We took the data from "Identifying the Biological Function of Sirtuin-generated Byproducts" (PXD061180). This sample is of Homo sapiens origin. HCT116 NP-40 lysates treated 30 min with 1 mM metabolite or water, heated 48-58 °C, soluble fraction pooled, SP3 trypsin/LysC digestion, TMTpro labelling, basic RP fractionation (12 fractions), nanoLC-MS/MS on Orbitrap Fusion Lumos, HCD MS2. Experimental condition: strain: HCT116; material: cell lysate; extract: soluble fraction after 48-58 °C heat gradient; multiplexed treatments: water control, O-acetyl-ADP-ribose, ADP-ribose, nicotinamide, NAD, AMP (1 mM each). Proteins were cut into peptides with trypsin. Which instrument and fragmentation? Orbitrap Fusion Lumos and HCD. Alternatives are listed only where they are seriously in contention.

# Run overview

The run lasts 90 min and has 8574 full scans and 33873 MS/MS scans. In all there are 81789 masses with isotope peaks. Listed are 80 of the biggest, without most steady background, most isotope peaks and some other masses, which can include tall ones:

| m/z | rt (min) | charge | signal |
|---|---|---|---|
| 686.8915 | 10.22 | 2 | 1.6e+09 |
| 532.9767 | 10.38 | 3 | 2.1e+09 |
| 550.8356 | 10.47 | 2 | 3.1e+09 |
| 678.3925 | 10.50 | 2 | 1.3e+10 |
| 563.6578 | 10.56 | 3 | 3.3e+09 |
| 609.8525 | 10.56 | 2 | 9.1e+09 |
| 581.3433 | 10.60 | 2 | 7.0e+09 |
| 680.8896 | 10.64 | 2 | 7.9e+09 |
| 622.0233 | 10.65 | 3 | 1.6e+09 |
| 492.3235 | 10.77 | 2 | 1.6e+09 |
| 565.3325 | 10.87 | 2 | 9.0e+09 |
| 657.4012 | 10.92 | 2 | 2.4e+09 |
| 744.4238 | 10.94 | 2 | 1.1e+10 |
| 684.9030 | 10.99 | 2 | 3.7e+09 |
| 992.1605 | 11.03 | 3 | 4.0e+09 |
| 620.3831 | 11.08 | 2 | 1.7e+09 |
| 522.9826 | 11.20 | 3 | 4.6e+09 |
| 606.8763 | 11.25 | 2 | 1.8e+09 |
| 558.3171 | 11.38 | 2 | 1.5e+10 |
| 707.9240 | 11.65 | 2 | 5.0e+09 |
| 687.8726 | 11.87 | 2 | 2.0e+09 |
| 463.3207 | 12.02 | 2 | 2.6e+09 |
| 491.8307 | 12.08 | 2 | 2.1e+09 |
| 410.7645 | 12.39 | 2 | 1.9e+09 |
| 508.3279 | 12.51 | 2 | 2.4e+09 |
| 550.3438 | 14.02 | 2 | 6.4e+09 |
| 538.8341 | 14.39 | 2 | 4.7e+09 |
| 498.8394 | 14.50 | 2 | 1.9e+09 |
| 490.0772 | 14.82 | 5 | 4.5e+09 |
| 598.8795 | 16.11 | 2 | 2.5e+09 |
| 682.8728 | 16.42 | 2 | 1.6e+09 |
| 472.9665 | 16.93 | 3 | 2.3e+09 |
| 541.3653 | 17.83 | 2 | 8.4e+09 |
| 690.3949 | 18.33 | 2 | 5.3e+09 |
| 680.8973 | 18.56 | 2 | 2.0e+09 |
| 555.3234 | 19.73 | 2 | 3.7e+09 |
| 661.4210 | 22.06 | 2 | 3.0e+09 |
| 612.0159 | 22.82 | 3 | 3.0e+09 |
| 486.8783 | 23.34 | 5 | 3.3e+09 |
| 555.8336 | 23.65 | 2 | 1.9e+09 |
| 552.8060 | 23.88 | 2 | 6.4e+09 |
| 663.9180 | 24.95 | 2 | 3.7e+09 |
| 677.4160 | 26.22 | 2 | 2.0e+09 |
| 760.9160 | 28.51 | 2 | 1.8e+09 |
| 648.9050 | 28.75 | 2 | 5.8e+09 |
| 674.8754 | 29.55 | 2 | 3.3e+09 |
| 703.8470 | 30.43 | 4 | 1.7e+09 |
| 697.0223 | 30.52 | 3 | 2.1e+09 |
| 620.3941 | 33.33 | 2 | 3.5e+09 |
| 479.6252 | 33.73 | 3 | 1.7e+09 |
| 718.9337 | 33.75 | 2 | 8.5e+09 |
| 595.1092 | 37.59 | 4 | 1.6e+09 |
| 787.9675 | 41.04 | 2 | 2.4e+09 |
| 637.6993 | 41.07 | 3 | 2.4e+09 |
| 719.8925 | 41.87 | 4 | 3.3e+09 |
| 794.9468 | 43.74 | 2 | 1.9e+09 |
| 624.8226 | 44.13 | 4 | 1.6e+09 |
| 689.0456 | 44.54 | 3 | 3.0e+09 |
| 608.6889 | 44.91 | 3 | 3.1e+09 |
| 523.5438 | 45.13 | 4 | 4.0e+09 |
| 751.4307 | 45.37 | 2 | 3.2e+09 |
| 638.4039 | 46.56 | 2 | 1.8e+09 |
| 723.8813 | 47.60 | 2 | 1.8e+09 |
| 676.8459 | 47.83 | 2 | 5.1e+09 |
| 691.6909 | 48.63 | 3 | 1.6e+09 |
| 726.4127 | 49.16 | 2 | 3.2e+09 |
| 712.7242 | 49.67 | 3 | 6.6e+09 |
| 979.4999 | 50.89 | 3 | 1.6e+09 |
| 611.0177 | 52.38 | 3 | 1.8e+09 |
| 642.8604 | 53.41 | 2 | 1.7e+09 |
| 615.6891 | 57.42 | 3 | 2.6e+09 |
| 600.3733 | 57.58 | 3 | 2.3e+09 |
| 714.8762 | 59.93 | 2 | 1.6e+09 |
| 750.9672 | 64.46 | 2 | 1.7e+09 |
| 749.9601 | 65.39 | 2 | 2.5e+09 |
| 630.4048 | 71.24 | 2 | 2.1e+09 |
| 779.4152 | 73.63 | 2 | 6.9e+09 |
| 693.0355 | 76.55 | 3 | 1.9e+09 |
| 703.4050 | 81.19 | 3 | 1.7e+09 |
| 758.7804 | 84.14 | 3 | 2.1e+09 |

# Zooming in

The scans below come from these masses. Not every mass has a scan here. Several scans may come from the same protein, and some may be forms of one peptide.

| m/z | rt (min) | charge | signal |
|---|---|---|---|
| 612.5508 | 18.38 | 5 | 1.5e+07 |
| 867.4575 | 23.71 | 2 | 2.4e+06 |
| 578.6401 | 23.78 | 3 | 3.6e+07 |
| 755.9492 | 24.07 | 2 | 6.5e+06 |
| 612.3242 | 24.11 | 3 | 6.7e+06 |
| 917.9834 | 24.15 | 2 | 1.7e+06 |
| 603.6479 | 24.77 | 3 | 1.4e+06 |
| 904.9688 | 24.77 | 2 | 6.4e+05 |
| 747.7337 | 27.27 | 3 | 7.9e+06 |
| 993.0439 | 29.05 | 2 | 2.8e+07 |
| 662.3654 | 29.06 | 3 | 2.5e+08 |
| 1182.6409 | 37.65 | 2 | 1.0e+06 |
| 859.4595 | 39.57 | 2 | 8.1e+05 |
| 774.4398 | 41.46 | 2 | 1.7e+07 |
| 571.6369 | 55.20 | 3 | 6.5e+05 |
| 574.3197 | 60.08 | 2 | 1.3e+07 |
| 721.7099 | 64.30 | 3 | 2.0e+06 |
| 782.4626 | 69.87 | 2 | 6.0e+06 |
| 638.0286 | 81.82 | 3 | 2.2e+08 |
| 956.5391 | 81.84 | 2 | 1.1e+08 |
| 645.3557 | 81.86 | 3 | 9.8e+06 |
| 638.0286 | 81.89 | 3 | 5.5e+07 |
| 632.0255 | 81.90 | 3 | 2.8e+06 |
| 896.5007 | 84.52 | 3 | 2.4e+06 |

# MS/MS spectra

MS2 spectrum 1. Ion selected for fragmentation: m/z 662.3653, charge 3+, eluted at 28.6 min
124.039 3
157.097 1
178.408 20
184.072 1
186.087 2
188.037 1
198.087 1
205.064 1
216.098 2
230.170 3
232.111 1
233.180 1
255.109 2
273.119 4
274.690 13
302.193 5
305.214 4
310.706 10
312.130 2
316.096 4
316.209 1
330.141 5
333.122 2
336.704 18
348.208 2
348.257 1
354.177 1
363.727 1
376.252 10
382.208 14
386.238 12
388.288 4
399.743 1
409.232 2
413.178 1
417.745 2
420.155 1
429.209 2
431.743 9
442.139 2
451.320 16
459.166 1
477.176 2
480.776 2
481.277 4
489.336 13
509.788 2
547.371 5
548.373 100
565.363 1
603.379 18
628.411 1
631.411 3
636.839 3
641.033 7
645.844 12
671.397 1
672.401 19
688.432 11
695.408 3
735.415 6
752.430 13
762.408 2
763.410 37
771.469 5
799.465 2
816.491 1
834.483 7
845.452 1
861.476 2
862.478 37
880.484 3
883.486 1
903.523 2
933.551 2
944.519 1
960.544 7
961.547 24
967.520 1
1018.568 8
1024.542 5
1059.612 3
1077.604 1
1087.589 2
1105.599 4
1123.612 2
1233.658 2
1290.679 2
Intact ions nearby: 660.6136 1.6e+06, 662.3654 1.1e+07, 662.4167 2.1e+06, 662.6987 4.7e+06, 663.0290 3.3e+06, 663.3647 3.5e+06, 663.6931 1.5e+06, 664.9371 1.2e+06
Interpretation: [+304.2071]-ALNC[+57.0215]VVGSQGM[+15.9949]PK[+304.2071]
Match probability: 99%
Protein: T-complex protein 1 subunit alpha (TCP1, P17987)
Assigned peaks:
- 548.373: y2
- 763.410: b4
- 862.478: b5
- 961.547: b6
- 603.379: b3
- 451.320: y1
- 752.430: y4
- 274.690: y2²⁺
- 489.336: b2
- 688.432: y4-CH4SO
- 376.252: b1
- 1018.568: b7
- 960.544: y7-CH4SO
- 834.483: a5
- 641.033: p-CH4SO³⁺
- 735.415: a4
- 1024.542: y7
- 330.141: int(GSQG)
- 273.119: int(GSQ)
- 1105.599: b8
- 305.214: whole tag
- 695.408: y3
- 631.411: y3-CH4SO
- 1059.612: y8-CH4SO
- 880.484: y5
- 255.109: int(GSQ-H2O)
- 1123.612: y8
- 186.087: int(QG)
- 933.551: a6
- 216.098: int(SQ)
- 903.523: y6-CH4SO
- 1087.589: b8-H2O
- 348.208: y3²⁺
- 333.122: int(QGM[+15.9949])
- 1233.658: b9
- 1290.679: b10
- 1077.604: a8
- 205.064: int(GM[+15.9949])
- 816.491: y5-CH4SO
- 316.209: y3-CH4SO²⁺
- 845.452: b5-NH3
- 944.519: b6-NH3
- 420.155: int(SQGM[+15.9949])
- 967.520: y6
- 348.257: a1
- 157.097: int(VG)
- 198.087: int(SQ-H2O)

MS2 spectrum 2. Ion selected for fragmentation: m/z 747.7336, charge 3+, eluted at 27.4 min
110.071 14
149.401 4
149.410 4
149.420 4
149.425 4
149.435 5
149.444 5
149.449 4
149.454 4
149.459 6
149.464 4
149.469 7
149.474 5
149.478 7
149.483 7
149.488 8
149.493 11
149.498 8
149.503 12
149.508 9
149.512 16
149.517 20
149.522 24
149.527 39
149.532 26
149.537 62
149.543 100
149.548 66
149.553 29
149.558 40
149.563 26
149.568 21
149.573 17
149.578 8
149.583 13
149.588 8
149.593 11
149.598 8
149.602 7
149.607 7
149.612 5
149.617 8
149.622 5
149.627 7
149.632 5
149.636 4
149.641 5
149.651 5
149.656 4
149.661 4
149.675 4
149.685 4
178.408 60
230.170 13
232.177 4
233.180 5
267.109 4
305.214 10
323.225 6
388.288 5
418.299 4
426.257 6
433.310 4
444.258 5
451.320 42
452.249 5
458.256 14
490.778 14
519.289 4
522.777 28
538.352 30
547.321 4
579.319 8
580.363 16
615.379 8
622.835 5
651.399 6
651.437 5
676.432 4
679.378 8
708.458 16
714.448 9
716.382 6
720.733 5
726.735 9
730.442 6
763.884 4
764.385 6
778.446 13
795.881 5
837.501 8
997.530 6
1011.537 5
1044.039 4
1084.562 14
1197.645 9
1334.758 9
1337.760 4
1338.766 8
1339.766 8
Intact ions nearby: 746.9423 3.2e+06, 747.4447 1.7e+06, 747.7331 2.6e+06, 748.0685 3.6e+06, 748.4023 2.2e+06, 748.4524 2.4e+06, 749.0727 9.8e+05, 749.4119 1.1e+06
Interpretation: [+304.2071]-M[+15.9949]VQVHELSC[+57.0215]EGISK[+304.2071]
Match probability: 99%
Protein: Protein transport protein Sec23B (SEC23B, Q15437)
Assigned peaks:
- 451.320: y1
- 538.352: y2
- 522.777: b6²⁺
- 708.458: y4
- 1084.562: y7
- 110.071: imm(H)
- 458.256: b5²⁺
- 778.446: b4
- 305.214: whole tag
- 714.448: b4-CH4SO
- 1197.645: y8
- 615.379: b3-CH4SO
- 679.378: b3
- 579.319: b7²⁺
- 837.501: y5
- 997.530: y6
- 452.249: b1
- 651.437: y3
- 795.881: b11²⁺
- 622.835: b8²⁺
- 433.310: y1-H2O

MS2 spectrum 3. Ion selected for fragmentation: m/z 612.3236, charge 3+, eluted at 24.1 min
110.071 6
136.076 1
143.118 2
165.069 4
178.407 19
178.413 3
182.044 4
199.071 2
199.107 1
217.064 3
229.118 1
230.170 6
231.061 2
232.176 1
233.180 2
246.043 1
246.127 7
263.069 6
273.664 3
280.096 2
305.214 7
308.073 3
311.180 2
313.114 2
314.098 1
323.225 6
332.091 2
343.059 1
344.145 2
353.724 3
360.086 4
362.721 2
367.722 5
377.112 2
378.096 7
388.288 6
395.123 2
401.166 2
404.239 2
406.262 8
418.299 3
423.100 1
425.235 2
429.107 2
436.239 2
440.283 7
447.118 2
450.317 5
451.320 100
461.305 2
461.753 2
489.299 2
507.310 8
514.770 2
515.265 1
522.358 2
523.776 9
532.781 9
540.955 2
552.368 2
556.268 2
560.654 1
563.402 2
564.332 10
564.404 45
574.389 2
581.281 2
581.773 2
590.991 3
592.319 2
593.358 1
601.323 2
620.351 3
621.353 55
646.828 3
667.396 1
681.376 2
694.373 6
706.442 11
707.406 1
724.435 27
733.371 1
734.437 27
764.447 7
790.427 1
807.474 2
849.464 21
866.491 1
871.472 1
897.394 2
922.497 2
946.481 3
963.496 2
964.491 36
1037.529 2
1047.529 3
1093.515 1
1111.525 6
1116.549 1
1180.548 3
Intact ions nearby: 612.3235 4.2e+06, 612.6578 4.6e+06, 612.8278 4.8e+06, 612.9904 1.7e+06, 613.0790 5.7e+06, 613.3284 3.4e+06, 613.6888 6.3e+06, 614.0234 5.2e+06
Interpretation: [+304.2071]-TTGGIDDM[+15.9949]C[+57.0215]LK[+304.2071]
Match probability: 99%
Protein: T-complex protein 1 subunit alpha (TCP1, P17987)
Assigned peaks:
- 451.320: y1
- 621.353: b4
- 564.404: y2
- 964.491: b7
- 734.437: b5
- 724.435: y3
- 849.464: b6
- 706.442: a5
- 564.332: b3
- 406.262: b1
- 507.310: b2
- 305.214: whole tag
- 378.096: int(DDM[+15.9949])
- 1111.525: b8
- 263.069: int(DM[+15.9949])
- 1047.529: b8-CH4SO
- 946.481: b7-H2O
- 590.991: p-CH4SO³⁺
- 308.073: int(M[+15.9949]C[+57.0215])
- 1037.529: y6-CH4SO
- 344.145: int(IDD)
- 436.239: y4²⁺
- 231.061: int(DD)
- 362.721: y3²⁺
- 404.239: y4-CH4SO²⁺
- 489.299: b2-H2O
- 401.166: int(GIDD)
- 807.474: y4-CH4SO
- 922.497: y5-CH4SO
- 593.358: a4
- 871.472: y4
- 423.100: int(DM[+15.9949]C[+57.0215])
- 229.118: int(ID)
- 1093.515: b8-H2O
- 707.406: y3-NH3

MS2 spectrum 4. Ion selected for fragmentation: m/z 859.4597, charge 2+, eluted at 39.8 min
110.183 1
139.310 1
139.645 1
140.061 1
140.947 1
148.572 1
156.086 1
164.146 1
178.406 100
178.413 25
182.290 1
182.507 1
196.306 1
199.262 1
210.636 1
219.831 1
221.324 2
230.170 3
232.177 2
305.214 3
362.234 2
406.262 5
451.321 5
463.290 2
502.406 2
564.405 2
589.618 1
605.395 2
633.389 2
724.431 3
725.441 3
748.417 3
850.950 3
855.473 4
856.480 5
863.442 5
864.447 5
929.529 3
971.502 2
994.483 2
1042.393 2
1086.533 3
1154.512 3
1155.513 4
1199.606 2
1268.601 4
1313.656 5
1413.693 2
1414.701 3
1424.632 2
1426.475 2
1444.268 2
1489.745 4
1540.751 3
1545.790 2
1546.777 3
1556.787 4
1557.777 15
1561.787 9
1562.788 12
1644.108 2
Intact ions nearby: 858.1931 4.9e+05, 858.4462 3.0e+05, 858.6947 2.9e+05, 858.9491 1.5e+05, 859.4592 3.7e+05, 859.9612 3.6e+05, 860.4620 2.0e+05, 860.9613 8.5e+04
Against scan 3, this peptide measures about 117.04 Da lighter. Recurring here: scan 3's b1, y1, y2 and y3. Moved by the same mass: that scan's b8 to 994.483 (b7 here).
Interpretation: [+304.2071]-TGGIDDMC[+57.0215]LK[+304.2071]
Match probability: 90%
Protein: T-complex protein 1 subunit alpha (TCP1, P17987)
Assigned peaks:
- 406.262: b1
- 451.321: y1
- 864.447: b6 iso1
- 863.442: b6
- 1155.513: b8 iso1
- 855.473: y4
- 305.214: whole tag
- 748.417: b5
- 1154.512: b8
- 850.950: p-NH3²⁺
- 724.431: y3
- 605.395: a4
- 564.405: y2
- 633.389: b4
- 994.483: b7

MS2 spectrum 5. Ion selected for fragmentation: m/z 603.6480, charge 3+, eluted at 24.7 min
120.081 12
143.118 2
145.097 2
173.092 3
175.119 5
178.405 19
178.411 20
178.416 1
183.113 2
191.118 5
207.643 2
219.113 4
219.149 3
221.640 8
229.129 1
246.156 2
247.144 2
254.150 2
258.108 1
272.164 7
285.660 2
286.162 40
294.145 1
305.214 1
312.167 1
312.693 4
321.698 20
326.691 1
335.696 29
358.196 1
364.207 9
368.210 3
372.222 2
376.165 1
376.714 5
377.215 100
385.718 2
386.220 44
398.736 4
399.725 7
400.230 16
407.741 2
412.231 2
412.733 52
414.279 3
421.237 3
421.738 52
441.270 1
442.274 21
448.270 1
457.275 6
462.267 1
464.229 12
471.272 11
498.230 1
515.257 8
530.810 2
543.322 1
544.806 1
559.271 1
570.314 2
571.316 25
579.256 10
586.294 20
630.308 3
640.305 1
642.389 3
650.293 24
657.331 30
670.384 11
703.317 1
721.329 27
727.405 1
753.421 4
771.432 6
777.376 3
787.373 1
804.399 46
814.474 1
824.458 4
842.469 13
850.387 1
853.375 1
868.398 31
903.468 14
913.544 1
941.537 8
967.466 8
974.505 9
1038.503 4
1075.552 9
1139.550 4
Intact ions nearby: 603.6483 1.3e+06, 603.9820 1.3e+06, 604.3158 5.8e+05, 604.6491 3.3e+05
Interpretation: [+304.2071]-HEVTAVFAADAM[+15.9949]AR
Match probability: 99%
Protein: 2-hydroxyacyl-CoA lyase 2 (ILVBL, A1L0T0)
Assigned peaks:
- 377.215: b4-H2O²⁺
- 412.733: b5-H2O²⁺
- 421.738: b5²⁺
- 804.399: y8-CH4SO
- 386.220: b4²⁺
- 286.162: b2²⁺
- 868.398: y8
- 657.331: y7-CH4SO
- 335.696: b3²⁺
- 721.329: y7
- 571.316: b2
- 650.293: y6
- 442.274: b1
- 586.294: y6-CH4SO
- 400.230: y4-CH4SO
- 903.468: y9-CH4SO
- 842.469: b5
- 120.081: imm(F)
- 464.229: y4
- 471.272: b6²⁺
- 670.384: b3
- 579.256: y5
- 974.505: y10-CH4SO
- 1075.552: y11-CH4SO
- 515.257: y5-CH4SO
- 221.640: b1²⁺
- 941.537: b6
- 967.466: y9
- 771.432: b4
- 191.118: int(FA-CO)
- 175.119: y1
- 824.458: b5-H2O
- 1139.550: y11
- 1038.503: y10
- 753.421: b4-H2O
- 219.113: int(FA)
- 219.149: int(VF-CO)
- 173.092: int(TA)
- 414.279: a1
- 642.389: a3
- 246.156: y2
- 247.144: int(VF)
- 145.097: int(TA-CO)
- 305.214: whole tag
- 544.806: b7²⁺
- 326.691: b3-H2O²⁺
- 850.387: y8-H2O
- 913.544: a6
- 376.165: y3-NH3
- 814.474: a5
- 258.108: int(AAD)
- 462.267: b6-H2O²⁺
- 229.129: y2-NH3
- 703.317: y7-H2O
- 543.322: a2

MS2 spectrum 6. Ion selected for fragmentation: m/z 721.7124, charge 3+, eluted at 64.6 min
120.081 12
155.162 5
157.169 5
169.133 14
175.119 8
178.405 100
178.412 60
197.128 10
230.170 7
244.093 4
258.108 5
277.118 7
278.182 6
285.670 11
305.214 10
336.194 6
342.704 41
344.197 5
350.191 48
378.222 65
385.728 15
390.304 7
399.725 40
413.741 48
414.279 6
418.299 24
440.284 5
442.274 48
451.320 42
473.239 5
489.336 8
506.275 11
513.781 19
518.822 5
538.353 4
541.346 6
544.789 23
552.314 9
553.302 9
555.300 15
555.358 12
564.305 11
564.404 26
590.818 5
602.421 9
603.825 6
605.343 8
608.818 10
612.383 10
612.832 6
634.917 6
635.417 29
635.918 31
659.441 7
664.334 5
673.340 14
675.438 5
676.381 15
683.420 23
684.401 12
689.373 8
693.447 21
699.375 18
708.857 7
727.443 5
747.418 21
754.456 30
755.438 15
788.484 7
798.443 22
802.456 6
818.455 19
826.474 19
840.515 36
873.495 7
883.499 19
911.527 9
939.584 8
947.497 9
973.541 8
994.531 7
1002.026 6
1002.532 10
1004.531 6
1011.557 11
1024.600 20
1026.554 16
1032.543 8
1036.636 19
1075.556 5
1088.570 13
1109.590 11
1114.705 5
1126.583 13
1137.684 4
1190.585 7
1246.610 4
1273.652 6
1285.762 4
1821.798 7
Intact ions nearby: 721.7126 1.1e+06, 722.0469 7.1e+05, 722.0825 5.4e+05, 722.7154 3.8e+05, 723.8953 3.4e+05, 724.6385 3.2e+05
Interpretation: [+304.2071]-HIEAAFDQEAAAVLM[+15.9949]AR
Match probability: 99%
Protein: Protein transport protein Sec23B (SEC23B, Q15437)
Assigned peaks:
- 378.222: b4²⁺
- 442.274: b1
- 413.741: b5²⁺
- 342.704: b3²⁺
- 754.456: y8-CH4SO
- 544.789: b7²⁺
- 683.420: y7-CH4SO
- 747.418: y7
- 826.474: b5
- 818.455: y8
- 883.499: y9-CH4SO
- 676.381: y6
- 755.438: b4
- 673.340: b9²⁺
- 1088.570: b7
- 1126.583: y11-CH4SO
- 684.401: b3
- 120.081: imm(F)
- 555.358: b2
- 506.275: y4
- 1011.557: y10-CH4SO
- 612.383: y6-CH4SO
- 608.818: b8²⁺
- 305.214: whole tag
- 947.497: y9
- 973.541: b6
- 175.119: y1
- 605.343: y5
- 1190.585: y11
- 708.857: b10²⁺
- 541.346: y5-CH4SO
- 1273.652: y12-CH4SO
- 414.279: a1
- 278.182: b2²⁺
- 1075.556: y10
- 664.334: b9-H2O²⁺
- 727.443: a4

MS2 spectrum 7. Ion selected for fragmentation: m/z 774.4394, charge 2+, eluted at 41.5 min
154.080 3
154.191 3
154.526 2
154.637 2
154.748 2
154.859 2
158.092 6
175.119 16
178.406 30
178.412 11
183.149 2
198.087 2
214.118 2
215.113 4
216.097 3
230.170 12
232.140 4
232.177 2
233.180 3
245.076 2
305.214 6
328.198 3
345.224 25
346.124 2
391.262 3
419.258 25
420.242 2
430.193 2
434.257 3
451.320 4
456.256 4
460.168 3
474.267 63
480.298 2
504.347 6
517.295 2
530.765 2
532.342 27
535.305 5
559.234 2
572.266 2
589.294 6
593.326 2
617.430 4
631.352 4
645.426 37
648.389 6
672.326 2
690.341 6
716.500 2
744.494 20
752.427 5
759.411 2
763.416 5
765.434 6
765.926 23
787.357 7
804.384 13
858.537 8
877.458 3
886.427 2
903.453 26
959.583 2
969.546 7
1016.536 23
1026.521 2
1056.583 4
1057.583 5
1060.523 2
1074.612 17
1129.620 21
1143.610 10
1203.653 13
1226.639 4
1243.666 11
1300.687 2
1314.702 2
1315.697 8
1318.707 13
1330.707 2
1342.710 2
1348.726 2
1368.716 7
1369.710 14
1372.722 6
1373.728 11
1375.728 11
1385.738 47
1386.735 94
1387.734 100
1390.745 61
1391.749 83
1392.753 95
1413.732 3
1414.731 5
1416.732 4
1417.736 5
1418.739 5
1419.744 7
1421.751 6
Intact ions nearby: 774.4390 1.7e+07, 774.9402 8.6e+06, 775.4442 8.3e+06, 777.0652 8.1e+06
Interpretation: [+304.2071]-NLIVNTDELGR
Match probability: 99%
Protein: T-complex protein 1 subunit alpha (TCP1, P17987)
Assigned peaks:
- 474.267: y4
- 645.426: b3
- 532.342: b2
- 903.453: y8
- 419.258: b1
- 345.224: y3
- 765.926: p-NH3²⁺
- 1016.536: y9
- 1129.620: y10
- 744.494: b4
- 1074.612: b7
- 175.119: y1
- 804.384: y7
- 1203.653: b8
- 858.537: b5
- 787.357: y7-NH3
- 504.347: a2
- 305.214: whole tag
- 589.294: y5
- 158.092: y1-NH3
- 765.434: p-H2O²⁺
- 690.341: y6
- 1057.583: b7-NH3
- 215.113: y2-NH3
- 456.256: y4-H2O
- 617.430: a3
- 232.140: y2
- 460.168: int(NTDE)
- 391.262: a1
- 328.198: y3-NH3
- 959.583: b6
- 346.124: int(TDE)
- 716.500: a4
- 672.326: y6-H2O
- 886.427: y8-NH3
- 572.266: y5-NH3
- 430.193: int(VNTD)

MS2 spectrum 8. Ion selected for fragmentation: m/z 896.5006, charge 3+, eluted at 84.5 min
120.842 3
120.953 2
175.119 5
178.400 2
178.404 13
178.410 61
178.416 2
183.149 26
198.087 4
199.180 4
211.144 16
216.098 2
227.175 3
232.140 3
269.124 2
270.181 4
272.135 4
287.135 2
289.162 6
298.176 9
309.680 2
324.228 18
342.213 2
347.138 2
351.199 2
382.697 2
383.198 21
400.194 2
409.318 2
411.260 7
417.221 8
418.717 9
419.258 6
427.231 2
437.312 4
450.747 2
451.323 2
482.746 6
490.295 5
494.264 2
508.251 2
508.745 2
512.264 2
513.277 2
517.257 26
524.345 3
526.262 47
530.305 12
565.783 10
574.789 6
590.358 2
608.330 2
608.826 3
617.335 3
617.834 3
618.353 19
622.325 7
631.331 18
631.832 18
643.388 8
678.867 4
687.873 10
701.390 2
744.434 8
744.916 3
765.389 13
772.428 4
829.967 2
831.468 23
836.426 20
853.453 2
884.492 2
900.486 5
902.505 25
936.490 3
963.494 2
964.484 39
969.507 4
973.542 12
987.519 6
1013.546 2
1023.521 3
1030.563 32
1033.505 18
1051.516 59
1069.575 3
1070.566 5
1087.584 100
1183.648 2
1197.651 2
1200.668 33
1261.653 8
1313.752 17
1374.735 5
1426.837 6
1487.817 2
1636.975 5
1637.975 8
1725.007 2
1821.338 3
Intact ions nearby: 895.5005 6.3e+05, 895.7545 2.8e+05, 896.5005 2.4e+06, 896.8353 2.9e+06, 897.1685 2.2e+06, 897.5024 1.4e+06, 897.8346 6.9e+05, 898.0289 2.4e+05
Interpretation: [+304.2071]-NAQM[+15.9949]AQSPILLLGGAASTLLQNR
Match probability: 99%
Protein: 2-hydroxyacyl-CoA lyase 2 (ILVBL, A1L0T0)
Assigned peaks:
- 1087.584: y11
- 1051.516: b7
- 964.484: b6
- 1200.668: y12
- 1030.563: y10
- 183.149: int(PI-CO)
- 902.505: y8
- 831.468: y7
- 836.426: b5
- 618.353: b3
- 324.228: int(PIL)
- 1033.505: b7-H2O
- 1313.752: y13
- 211.144: int(PI)
- 765.389: b4
- 973.542: y9
- 530.305: y4
- 298.176: int(SPI)
- 417.221: y3
- 1261.653: b9
- 1637.975: y16 iso1
- 744.434: y6
- 643.388: y5
- 411.260: int(SPIL)
- 1426.837: y14
- 289.162: y2
- 987.519: b7-CH4SO
- 419.258: b1
- 1374.735: b10
- 1636.975: y16
- 175.119: y1
- 900.486: b6-CH4SO
- 490.295: b2
- 1070.566: y11-NH3
- 437.312: int(PILL)
- 772.428: b5-CH4SO
- 199.180: int(IL-CO)
- 272.135: y2-NH3
- 198.087: int(QS-H2O)
- 1023.521: a7
- 227.175: int(IL)
- 1069.575: y11-H2O
- 936.490: a6
- 1183.648: y12-NH3
- 701.390: b4-CH4SO
- 1487.817: b11
- 347.138: int(AQM[+15.9949])
- 1013.546: y10-NH3
- 287.135: int(AQS)
- 216.098: int(QS)
- 1197.651: b9-CH4SO
- 513.277: y4-NH3
- 400.194: y3-NH3
- 590.358: a3
- 269.124: int(AQS-H2O)
- 884.492: y8-H2O

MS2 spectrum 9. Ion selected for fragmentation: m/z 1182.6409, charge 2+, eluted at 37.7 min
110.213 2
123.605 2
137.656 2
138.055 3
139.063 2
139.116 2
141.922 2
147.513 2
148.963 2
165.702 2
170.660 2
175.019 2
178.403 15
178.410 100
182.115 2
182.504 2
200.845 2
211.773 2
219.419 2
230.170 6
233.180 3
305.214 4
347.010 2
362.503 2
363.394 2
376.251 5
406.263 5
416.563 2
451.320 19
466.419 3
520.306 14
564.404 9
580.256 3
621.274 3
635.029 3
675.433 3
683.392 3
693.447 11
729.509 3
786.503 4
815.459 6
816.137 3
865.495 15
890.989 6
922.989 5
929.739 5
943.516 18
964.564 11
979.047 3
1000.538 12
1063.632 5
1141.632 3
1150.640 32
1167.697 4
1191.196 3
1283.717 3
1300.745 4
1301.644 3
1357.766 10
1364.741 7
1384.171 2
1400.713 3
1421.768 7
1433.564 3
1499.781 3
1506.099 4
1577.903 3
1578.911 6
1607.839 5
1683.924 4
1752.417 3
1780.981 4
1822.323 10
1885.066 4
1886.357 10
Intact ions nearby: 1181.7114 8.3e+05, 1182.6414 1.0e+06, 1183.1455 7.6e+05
Interpretation: [+304.2071]-TGGPPTQGPGM[+15.9949]VVGDELK[+304.2071]
Match probability: 65%
Alternatives: [+304.2071]-TGGPPTQGP[+15.9949]GMVVGDELK[+304.2071] (confidence 30%)
Protein: Protein transport protein Sec23B (SEC23B, Q15437)
Assigned peaks, assuming the first:
- 1150.640: p-CH4SO²⁺
- 451.320: y1
- 943.516: b7
- 865.495: y5
- 520.306: b3
- 1000.538: b8
- 693.447: y3
- 964.564: y6
- 1357.766: y11-CH4SO
- 564.404: y2
- 1421.768: y11
- 1364.741: y10
- 815.459: b6
- 890.989: y15-CH4SO²⁺
- 406.263: b1
- 1607.839: b15-CH4SO
- 1063.632: y7
- 922.989: y15²⁺
- 305.214: whole tag
- 1300.745: y10-CH4SO
- 1780.981: y15-CH4SO
- 1683.924: y14-CH4SO
- 1301.644: b11
- 1499.781: b13
- 1400.713: b12
- 675.433: y3-H2O

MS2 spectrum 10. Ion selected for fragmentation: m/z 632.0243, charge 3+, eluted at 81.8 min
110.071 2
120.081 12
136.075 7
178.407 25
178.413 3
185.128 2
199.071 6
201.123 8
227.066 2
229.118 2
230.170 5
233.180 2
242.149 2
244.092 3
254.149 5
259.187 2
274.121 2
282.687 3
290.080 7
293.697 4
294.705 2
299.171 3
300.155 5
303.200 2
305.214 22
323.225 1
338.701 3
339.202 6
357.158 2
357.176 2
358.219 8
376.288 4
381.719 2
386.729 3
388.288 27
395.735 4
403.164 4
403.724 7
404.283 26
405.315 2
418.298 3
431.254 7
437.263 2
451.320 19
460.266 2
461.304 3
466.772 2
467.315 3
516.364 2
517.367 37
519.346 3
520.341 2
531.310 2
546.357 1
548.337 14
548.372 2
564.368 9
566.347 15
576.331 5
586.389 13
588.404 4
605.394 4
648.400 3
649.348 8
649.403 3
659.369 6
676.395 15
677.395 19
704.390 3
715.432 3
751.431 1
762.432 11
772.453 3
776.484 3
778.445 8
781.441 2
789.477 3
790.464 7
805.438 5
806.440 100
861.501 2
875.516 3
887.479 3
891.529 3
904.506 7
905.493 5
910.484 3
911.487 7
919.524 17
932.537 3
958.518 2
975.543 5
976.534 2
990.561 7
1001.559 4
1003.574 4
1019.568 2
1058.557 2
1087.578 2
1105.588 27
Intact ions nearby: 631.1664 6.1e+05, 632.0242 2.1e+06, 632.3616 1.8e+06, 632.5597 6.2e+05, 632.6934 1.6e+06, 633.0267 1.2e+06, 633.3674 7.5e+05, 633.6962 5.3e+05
Interpretation: [+304.2071]-VLC[+57.0215]ELADLQD[-18.0106]K[+304.2071]
Match probability: 90%
Protein: T-complex protein 1 subunit alpha (TCP1, P17987)
Assigned peaks:
- 806.440: b4
- 517.367: b2
- 1105.588: b7
- 404.283: b1
- 305.214: whole tag
- 677.395: b3
- 451.320: y1
- 919.524: b5
- 676.395: y3
- 548.337: y2
- 778.445: a4
- 201.123: int(DL-CO)
- 990.561: b6
- 904.506: y5
- 290.080: int(C[+57.0215]E)
- 659.369: y3-NH3
- 300.155: int(LAD)
- 975.543: y6
- 403.164: int(LC[+57.0215]E)
- 376.288: a1
- 386.729: y4-NH3²⁺
- 772.453: y4-NH3
- 649.403: a3
- 887.479: y5-NH3
- 338.701: y3²⁺
- 789.477: y4
- 891.529: a5
- 958.518: y6-NH3
- 531.310: y2-NH3
- 229.118: int(DL)
- 185.128: int(LA)
- 242.149: int(LQ)
- 1087.578: b7-H2O
- 357.176: int(DLQ)
- 274.121: int(LC[+57.0215])

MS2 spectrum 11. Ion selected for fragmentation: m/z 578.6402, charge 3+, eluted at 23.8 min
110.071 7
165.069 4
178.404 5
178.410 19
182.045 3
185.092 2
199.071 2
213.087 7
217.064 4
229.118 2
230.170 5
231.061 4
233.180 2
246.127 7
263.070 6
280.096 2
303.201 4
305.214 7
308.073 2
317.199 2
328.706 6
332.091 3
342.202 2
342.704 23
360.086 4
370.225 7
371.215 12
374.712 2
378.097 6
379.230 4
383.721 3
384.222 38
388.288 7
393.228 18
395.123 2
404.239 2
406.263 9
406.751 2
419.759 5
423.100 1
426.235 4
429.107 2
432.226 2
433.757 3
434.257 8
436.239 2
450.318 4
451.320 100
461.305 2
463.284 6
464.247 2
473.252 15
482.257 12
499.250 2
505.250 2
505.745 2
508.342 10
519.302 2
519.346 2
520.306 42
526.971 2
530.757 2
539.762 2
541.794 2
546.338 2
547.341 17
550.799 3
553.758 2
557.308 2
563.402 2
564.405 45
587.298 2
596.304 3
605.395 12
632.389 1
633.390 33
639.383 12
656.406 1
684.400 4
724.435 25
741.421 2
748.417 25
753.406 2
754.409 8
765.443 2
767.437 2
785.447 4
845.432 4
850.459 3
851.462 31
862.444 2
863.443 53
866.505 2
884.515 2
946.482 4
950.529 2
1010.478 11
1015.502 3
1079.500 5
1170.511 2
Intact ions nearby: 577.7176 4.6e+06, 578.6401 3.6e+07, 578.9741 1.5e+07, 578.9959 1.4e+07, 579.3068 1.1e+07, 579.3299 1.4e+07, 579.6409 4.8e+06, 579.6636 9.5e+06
Relative to scan 4, the neutral mass is about 15.99 Da heavier. The peaks in common include scan 4's b1, b4, b5, b6, y1, y2 and y3. Moved by the same mass: scan 4's b7 to 1010.478, b8 to 1170.511.
Interpretation: [+304.2071]-TGGIDDM[+15.9949]C[+57.0215]LK[+304.2071]
Match probability: 99%
Protein: T-complex protein 1 subunit alpha (TCP1, P17987)
Assigned peaks:
- 451.320: y1
- 863.443: b6
- 564.405: y2
- 520.306: b3
- 633.390: b4
- 724.435: y3
- 748.417: b5
- 605.395: a4
- 1010.478: b7
- 406.263: b1
- 305.214: whole tag
- 378.097: int(DDM[+15.9949])
- 463.284: b2
- 263.070: int(DM[+15.9949])
- 231.061: int(DD)
- 845.432: b6-H2O
- 946.482: b7-CH4SO
- 557.308: p-CH4SO³⁺
- 436.239: y4²⁺
- 308.073: int(M[+15.9949]C[+57.0215])
- 404.239: y4-CH4SO²⁺
- 1170.511: b8
- 229.118: int(ID)
- 423.100: int(DM[+15.9949]C[+57.0215])

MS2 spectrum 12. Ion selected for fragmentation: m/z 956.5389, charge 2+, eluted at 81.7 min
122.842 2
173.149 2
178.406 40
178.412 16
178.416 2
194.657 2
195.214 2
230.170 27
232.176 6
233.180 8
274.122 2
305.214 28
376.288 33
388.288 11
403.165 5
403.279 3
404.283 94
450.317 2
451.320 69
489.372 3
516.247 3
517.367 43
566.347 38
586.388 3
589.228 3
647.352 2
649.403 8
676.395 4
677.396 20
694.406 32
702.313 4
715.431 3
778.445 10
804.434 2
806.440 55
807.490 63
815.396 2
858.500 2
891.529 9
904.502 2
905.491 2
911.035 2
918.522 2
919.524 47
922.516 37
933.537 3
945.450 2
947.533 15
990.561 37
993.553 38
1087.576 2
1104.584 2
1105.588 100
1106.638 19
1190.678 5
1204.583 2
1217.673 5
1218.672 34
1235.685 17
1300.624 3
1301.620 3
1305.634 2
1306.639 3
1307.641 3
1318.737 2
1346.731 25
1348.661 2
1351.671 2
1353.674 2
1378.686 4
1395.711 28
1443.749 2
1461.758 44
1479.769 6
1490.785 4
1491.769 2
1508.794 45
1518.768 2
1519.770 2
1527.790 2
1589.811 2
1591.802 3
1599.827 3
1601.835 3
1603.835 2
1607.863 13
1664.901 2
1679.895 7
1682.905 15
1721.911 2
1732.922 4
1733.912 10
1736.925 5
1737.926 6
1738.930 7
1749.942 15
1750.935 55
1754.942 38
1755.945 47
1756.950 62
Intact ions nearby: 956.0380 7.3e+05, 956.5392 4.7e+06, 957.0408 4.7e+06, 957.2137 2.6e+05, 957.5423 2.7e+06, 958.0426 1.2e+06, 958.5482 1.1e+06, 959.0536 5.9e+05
Against scan 10, the neutral mass is about 18.01 Da heavier. Recurring here: scan 10's b1, b2, b3, b4, b5, b6, b7 and y1. Shifted by that mass: that scan's y2 to 566.347, y3 to 694.406, y4 to 807.490, y5 to 922.516, y6 to 993.553.
Interpretation: [+304.2071]-VLC[+57.0215]ELADLQDK[+304.2071]
Match probability: 99%
Protein: T-complex protein 1 subunit alpha (TCP1, P17987)
Assigned peaks:
- 1105.588: b7
- 404.283: b1
- 451.320: y1
- 807.490: y4
- 806.440: b4
- 919.524: b5
- 1508.794: y10
- 1461.758: b10
- 517.367: b2
- 566.347: y2
- 993.553: y6
- 990.561: b6
- 922.516: y5
- 1218.672: b8
- 376.288: a1
- 694.406: y3
- 305.214: whole tag
- 1395.711: y9
- 1346.731: b9
- 677.396: b3
- 1106.638: y7
- 1235.685: y8
- 947.533: p-H2O²⁺
- 778.445: a4
- 891.529: a5
- 649.403: a3
- 403.165: int(LC[+57.0215]E)
- 1190.678: a8
- 1217.673: y8-H2O
- 1378.686: y9-NH3
- 676.395: y3-H2O
- 1490.785: y10-H2O
- 489.372: a2
- 516.247: int(LC[+57.0215]EL)
- 1491.769: y10-NH3
- 905.491: y5-NH3
- 1443.749: b10-H2O
- 274.122: int(LC[+57.0215])
- 1318.737: a9
- 1087.576: b7-H2O
- 904.502: y5-H2O

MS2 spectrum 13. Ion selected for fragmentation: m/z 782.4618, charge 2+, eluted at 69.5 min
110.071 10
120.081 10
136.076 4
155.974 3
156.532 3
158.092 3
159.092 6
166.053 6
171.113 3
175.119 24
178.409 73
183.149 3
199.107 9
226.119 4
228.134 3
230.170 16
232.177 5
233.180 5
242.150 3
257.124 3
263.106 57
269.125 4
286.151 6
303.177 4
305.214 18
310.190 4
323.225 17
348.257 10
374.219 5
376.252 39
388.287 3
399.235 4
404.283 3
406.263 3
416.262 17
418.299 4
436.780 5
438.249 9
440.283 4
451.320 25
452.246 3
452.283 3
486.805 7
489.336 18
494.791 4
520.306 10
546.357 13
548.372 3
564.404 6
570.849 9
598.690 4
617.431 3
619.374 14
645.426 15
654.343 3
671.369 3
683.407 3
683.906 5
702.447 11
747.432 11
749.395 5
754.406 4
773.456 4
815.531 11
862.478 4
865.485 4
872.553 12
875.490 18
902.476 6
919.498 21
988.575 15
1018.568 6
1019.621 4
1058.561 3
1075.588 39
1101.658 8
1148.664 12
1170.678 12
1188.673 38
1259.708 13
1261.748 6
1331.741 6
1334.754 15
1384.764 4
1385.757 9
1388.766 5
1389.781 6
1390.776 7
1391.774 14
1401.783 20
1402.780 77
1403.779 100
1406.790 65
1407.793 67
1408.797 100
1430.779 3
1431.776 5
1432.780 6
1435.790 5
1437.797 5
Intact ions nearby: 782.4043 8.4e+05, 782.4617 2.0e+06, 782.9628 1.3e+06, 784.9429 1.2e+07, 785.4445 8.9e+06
Interpretation: [+304.2071]-AIGVGLGFELQR
Match probability: 99%
Protein: L-aminoadipate-semialdehyde dehydrogenase-phosphopantetheinyl transferase (AASDHPPT, Q9NRN7)
Assigned peaks:
- 376.252: b1
- 1075.588: y10
- 1188.673: y11
- 175.119: y1
- 919.498: y8
- 305.214: whole tag
- 489.336: b2
- 416.262: y3
- 645.426: b4
- 546.357: b3
- 1148.664: b9
- 872.553: b7
- 702.447: b5
- 815.531: b6
- 120.081: imm(F)
- 348.257: a1
- 1018.568: y9
- 902.476: y8-NH3
- 286.151: y2-NH3
- 1261.748: b10
- 749.395: y6
- 773.456: p-H2O²⁺
- 1019.621: b8
- 862.478: y7
- 303.177: y2
- 399.235: y3-NH3
- 158.092: y1-NH3
- 617.431: a4
- 1058.561: y10-NH3
- 228.134: int(GLG)

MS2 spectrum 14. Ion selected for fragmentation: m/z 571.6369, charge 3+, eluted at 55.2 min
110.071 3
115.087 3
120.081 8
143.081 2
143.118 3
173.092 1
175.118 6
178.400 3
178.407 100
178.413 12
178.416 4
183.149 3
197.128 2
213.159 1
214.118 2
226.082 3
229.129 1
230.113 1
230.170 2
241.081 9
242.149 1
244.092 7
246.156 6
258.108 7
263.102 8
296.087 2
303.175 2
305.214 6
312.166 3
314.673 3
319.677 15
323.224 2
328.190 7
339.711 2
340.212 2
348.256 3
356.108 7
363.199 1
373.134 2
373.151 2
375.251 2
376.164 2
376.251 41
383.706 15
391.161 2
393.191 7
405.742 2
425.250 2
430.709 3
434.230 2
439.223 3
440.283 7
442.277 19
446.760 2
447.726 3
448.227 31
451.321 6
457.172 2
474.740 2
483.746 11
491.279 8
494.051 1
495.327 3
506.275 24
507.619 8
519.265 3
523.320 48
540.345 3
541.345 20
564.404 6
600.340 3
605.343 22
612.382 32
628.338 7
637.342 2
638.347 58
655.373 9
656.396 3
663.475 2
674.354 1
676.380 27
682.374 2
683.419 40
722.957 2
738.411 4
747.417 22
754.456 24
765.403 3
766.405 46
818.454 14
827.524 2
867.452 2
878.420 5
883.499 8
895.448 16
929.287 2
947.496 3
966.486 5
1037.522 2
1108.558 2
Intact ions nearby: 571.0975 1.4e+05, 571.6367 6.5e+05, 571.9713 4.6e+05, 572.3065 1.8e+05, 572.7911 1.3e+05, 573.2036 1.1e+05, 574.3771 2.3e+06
Relative to scan 6, the neutral mass is about 450.23 Da lighter. The peaks in common include scan 6's y1, y4, y5, y6, y7, y8 and y9. Shifted by that mass: that scan's b5 to 376.251 (b1 here), b6 to 523.320 (b2 here), b7 to 638.347 (b3 here).
Interpretation: [+304.2071]-AFDQEAAAVLM[+15.9949]AR
Match probability: 99%
Protein: Protein transport protein Sec23B (SEC23B, Q15437)
Assigned peaks:
- 638.347: b3
- 523.320: b2
- 766.405: b4
- 376.251: b1
- 683.419: y7-CH4SO
- 612.382: y6-CH4SO
- 676.380: y6
- 754.456: y8-CH4SO
- 506.275: y4
- 605.343: y5
- 747.417: y7
- 541.345: y5-CH4SO
- 442.277: y4-CH4SO
- 895.448: b5
- 818.454: y8
- 883.499: y9-CH4SO
- 120.081: imm(F)
- 263.102: int(FD)
- 258.108: int(QE)
- 244.092: int(DQ)
- 393.191: y3
- 246.156: y2
- 305.214: whole tag
- 175.118: y1
- 966.486: b6
- 878.420: b5-NH3
- 738.411: a4
- 947.496: y9
- 348.256: a1
- 495.327: a2
- 115.087: int(AA-CO)
- 391.161: int(FDQ)
- 1108.558: b8
- 373.134: int(DQE)
- 376.164: y3-NH3
- 867.452: a5
- 214.118: int(AAA)
- 143.081: int(AA)
- 1037.522: b7
- 303.175: y5²⁺
- 230.113: int(QE-CO)
- 242.149: int(AAV)
- 229.129: y2-NH3
- 213.159: int(VL)

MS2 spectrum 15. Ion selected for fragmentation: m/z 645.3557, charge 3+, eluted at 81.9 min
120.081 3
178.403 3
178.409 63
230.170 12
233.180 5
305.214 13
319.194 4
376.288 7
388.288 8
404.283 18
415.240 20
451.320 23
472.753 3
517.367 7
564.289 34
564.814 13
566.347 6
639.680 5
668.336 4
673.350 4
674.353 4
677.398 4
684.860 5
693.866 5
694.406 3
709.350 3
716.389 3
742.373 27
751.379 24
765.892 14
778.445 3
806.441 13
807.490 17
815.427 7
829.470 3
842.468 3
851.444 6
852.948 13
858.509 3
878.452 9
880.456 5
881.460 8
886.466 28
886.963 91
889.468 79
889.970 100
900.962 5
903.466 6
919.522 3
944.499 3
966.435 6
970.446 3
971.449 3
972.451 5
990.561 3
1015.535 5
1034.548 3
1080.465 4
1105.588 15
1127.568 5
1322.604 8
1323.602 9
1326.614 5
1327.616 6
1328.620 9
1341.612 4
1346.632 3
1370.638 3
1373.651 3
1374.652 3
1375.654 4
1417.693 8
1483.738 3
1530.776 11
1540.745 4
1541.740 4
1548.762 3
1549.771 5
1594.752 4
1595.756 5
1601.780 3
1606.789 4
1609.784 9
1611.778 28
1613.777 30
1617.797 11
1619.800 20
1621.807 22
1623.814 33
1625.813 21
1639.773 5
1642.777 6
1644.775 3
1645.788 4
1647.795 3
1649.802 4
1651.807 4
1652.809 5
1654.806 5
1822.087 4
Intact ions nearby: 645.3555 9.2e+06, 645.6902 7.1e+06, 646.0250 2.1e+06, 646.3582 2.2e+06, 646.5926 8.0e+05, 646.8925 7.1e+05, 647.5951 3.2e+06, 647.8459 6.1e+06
Against scan 12, this peptide measures about 21.98 Da heavier. Recurring here: that scan's b3, b4, b5, b6, y1, y2, y3 and y4. Shifted by that mass: that scan's b7 to 1127.568, b10 to 1483.738, y5 to 944.499, y6 to 1015.535, y9 to 1417.693.
Interpretation: [+304.2071]-VLC[+57.0215]ELADLQDK[+304.2071] with a sodium ion in place of a proton (+21.982 Da) (unlocalised)
Match probability: 90%
Protein: T-complex protein 1 subunit alpha (TCP1, P17987)
Assigned peaks:
- 451.320: y1
- 404.283: b1
- 807.490: y4
- 765.892: y10²⁺
- 305.214: whole tag
- 564.814: y7²⁺
- 806.441: b4
- 1530.776: y10
- 1417.693: y9
- 517.367: b2
- 376.288: a1
- 566.347: y2
- 1015.535: y6
- 639.680: p-NH3³⁺
- 1127.568: b7
- 677.398: b3
- 1483.738: b10
- 919.522: b5
- 944.499: y5
- 694.406: y3
- 778.445: a4
- 709.350: y9²⁺
- 472.753: y5²⁺
- 990.561: b6

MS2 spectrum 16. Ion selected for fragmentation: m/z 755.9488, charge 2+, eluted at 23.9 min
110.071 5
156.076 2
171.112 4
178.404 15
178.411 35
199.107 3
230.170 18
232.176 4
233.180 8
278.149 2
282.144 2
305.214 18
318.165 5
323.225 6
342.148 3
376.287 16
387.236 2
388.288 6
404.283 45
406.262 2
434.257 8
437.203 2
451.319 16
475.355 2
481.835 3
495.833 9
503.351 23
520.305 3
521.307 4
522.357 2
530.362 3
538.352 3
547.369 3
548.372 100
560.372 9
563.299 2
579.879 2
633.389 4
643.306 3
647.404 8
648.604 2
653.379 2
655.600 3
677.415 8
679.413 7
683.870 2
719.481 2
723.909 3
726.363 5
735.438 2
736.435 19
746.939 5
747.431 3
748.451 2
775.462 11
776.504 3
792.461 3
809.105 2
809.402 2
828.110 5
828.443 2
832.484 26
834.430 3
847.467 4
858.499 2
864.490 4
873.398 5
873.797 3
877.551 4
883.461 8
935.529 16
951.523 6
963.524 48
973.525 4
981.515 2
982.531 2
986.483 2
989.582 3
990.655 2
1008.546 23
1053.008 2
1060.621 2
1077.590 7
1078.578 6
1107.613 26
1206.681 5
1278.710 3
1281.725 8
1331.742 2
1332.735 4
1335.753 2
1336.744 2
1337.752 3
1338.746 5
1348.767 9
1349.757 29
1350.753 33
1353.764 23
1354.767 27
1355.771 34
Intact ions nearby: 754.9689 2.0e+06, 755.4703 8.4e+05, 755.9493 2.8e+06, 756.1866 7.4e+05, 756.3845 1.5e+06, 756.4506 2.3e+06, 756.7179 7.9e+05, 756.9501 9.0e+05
Interpretation: [+304.2071]-VVGSQGMPK[+304.2071]
Match probability: 99%
Protein: T-complex protein 1 subunit alpha (TCP1, P17987)
Assigned peaks:
- 548.372: y2
- 963.524: b7
- 404.283: b1
- 832.484: b6
- 1107.613: y8
- 503.351: b2
- 1008.546: y7
- 736.435: y4
- 305.214: whole tag
- 376.287: a1
- 451.319: y1
- 935.529: a7
- 775.462: b5
- 560.372: b3
- 647.404: b4
- 679.413: y3
- 951.523: y6
- 746.939: p-H2O²⁺
- 864.490: y5
- 847.467: y5-NH3
- 530.362: y2-H2O
- 747.431: p-NH3²⁺
- 475.355: a2

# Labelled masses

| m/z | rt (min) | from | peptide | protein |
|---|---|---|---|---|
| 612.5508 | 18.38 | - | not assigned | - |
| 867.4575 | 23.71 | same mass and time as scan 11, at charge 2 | [+304.2071]-TGGIDDM[+15.9949]C[+57.0215]LK[+304.2071] | TCP1 |
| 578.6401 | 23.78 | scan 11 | [+304.2071]-TGGIDDM[+15.9949]C[+57.0215]LK[+304.2071] | TCP1 |
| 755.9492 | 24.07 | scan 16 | [+304.2071]-VVGSQGMPK[+304.2071] | TCP1 |
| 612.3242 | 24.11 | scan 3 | [+304.2071]-TTGGIDDM[+15.9949]C[+57.0215]LK[+304.2071] | TCP1 |
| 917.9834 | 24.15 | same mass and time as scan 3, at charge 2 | [+304.2071]-TTGGIDDM[+15.9949]C[+57.0215]LK[+304.2071] | TCP1 |
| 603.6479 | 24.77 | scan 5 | [+304.2071]-HEVTAVFAADAM[+15.9949]AR | ILVBL |
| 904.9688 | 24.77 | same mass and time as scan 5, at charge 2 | [+304.2071]-HEVTAVFAADAM[+15.9949]AR | ILVBL |
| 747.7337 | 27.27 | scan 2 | [+304.2071]-M[+15.9949]VQVHELSC[+57.0215]EGISK[+304.2071] | SEC23B |
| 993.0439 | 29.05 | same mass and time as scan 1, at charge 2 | [+304.2071]-ALNC[+57.0215]VVGSQGM[+15.9949]PK[+304.2071] | TCP1 |
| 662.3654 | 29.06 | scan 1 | [+304.2071]-ALNC[+57.0215]VVGSQGM[+15.9949]PK[+304.2071] | TCP1 |
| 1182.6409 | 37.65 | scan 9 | [+304.2071]-TGGPPTQGPGM[+15.9949]VVGDELK[+304.2071] (site uncertain) | SEC23B |
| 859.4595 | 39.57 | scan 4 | [+304.2071]-TGGIDDMC[+57.0215]LK[+304.2071] | TCP1 |
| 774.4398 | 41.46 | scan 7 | [+304.2071]-NLIVNTDELGR | TCP1 |
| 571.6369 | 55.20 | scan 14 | [+304.2071]-AFDQEAAAVLM[+15.9949]AR | SEC23B |
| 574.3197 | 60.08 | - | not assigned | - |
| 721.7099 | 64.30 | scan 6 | [+304.2071]-HIEAAFDQEAAAVLM[+15.9949]AR | SEC23B |
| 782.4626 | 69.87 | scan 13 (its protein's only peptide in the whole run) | [+304.2071]-AIGVGLGFELQR | AASDHPPT (rests on one peptide) |
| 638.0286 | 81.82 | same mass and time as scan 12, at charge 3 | [+304.2071]-VLC[+57.0215]ELADLQDK[+304.2071] | TCP1 |
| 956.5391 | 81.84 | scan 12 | [+304.2071]-VLC[+57.0215]ELADLQDK[+304.2071] | TCP1 |
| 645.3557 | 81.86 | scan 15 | [+304.2071]-VLC[+57.0215]ELADLQDK[+304.2071] with a sodium ion in place of a proton (+21.982 Da) (unlocalised) | TCP1 |
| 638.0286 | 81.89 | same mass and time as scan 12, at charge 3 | [+304.2071]-VLC[+57.0215]ELADLQDK[+304.2071] | TCP1 |
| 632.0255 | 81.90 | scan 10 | [+304.2071]-VLC[+57.0215]ELADLQD[-18.0106]K[+304.2071] | TCP1 |
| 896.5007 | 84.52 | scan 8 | [+304.2071]-NAQM[+15.9949]AQSPILLLGGAASTLLQNR | ILVBL |

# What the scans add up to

- Scans 1, 3, 4, 7, 10, 11, 12, 15 and 16: 6 peptides of T-complex protein 1 subunit alpha (TCP1, P17987). These scans cover residues 74-84, 135-145, 215-227 and 288-298 of its 556 residues.
- Scans 2, 6, 9 and 14: 4 peptides of Protein transport protein Sec23B (SEC23B, Q15437). These scans cover residues 172-185, 292-309 and 514-530 of its 767 residues.
- Scans 5 and 8: 2 peptides of 2-hydroxyacyl-CoA lyase 2 (ILVBL, A1L0T0). These scans cover residues 97-110 and 135-157 of its 632 residues.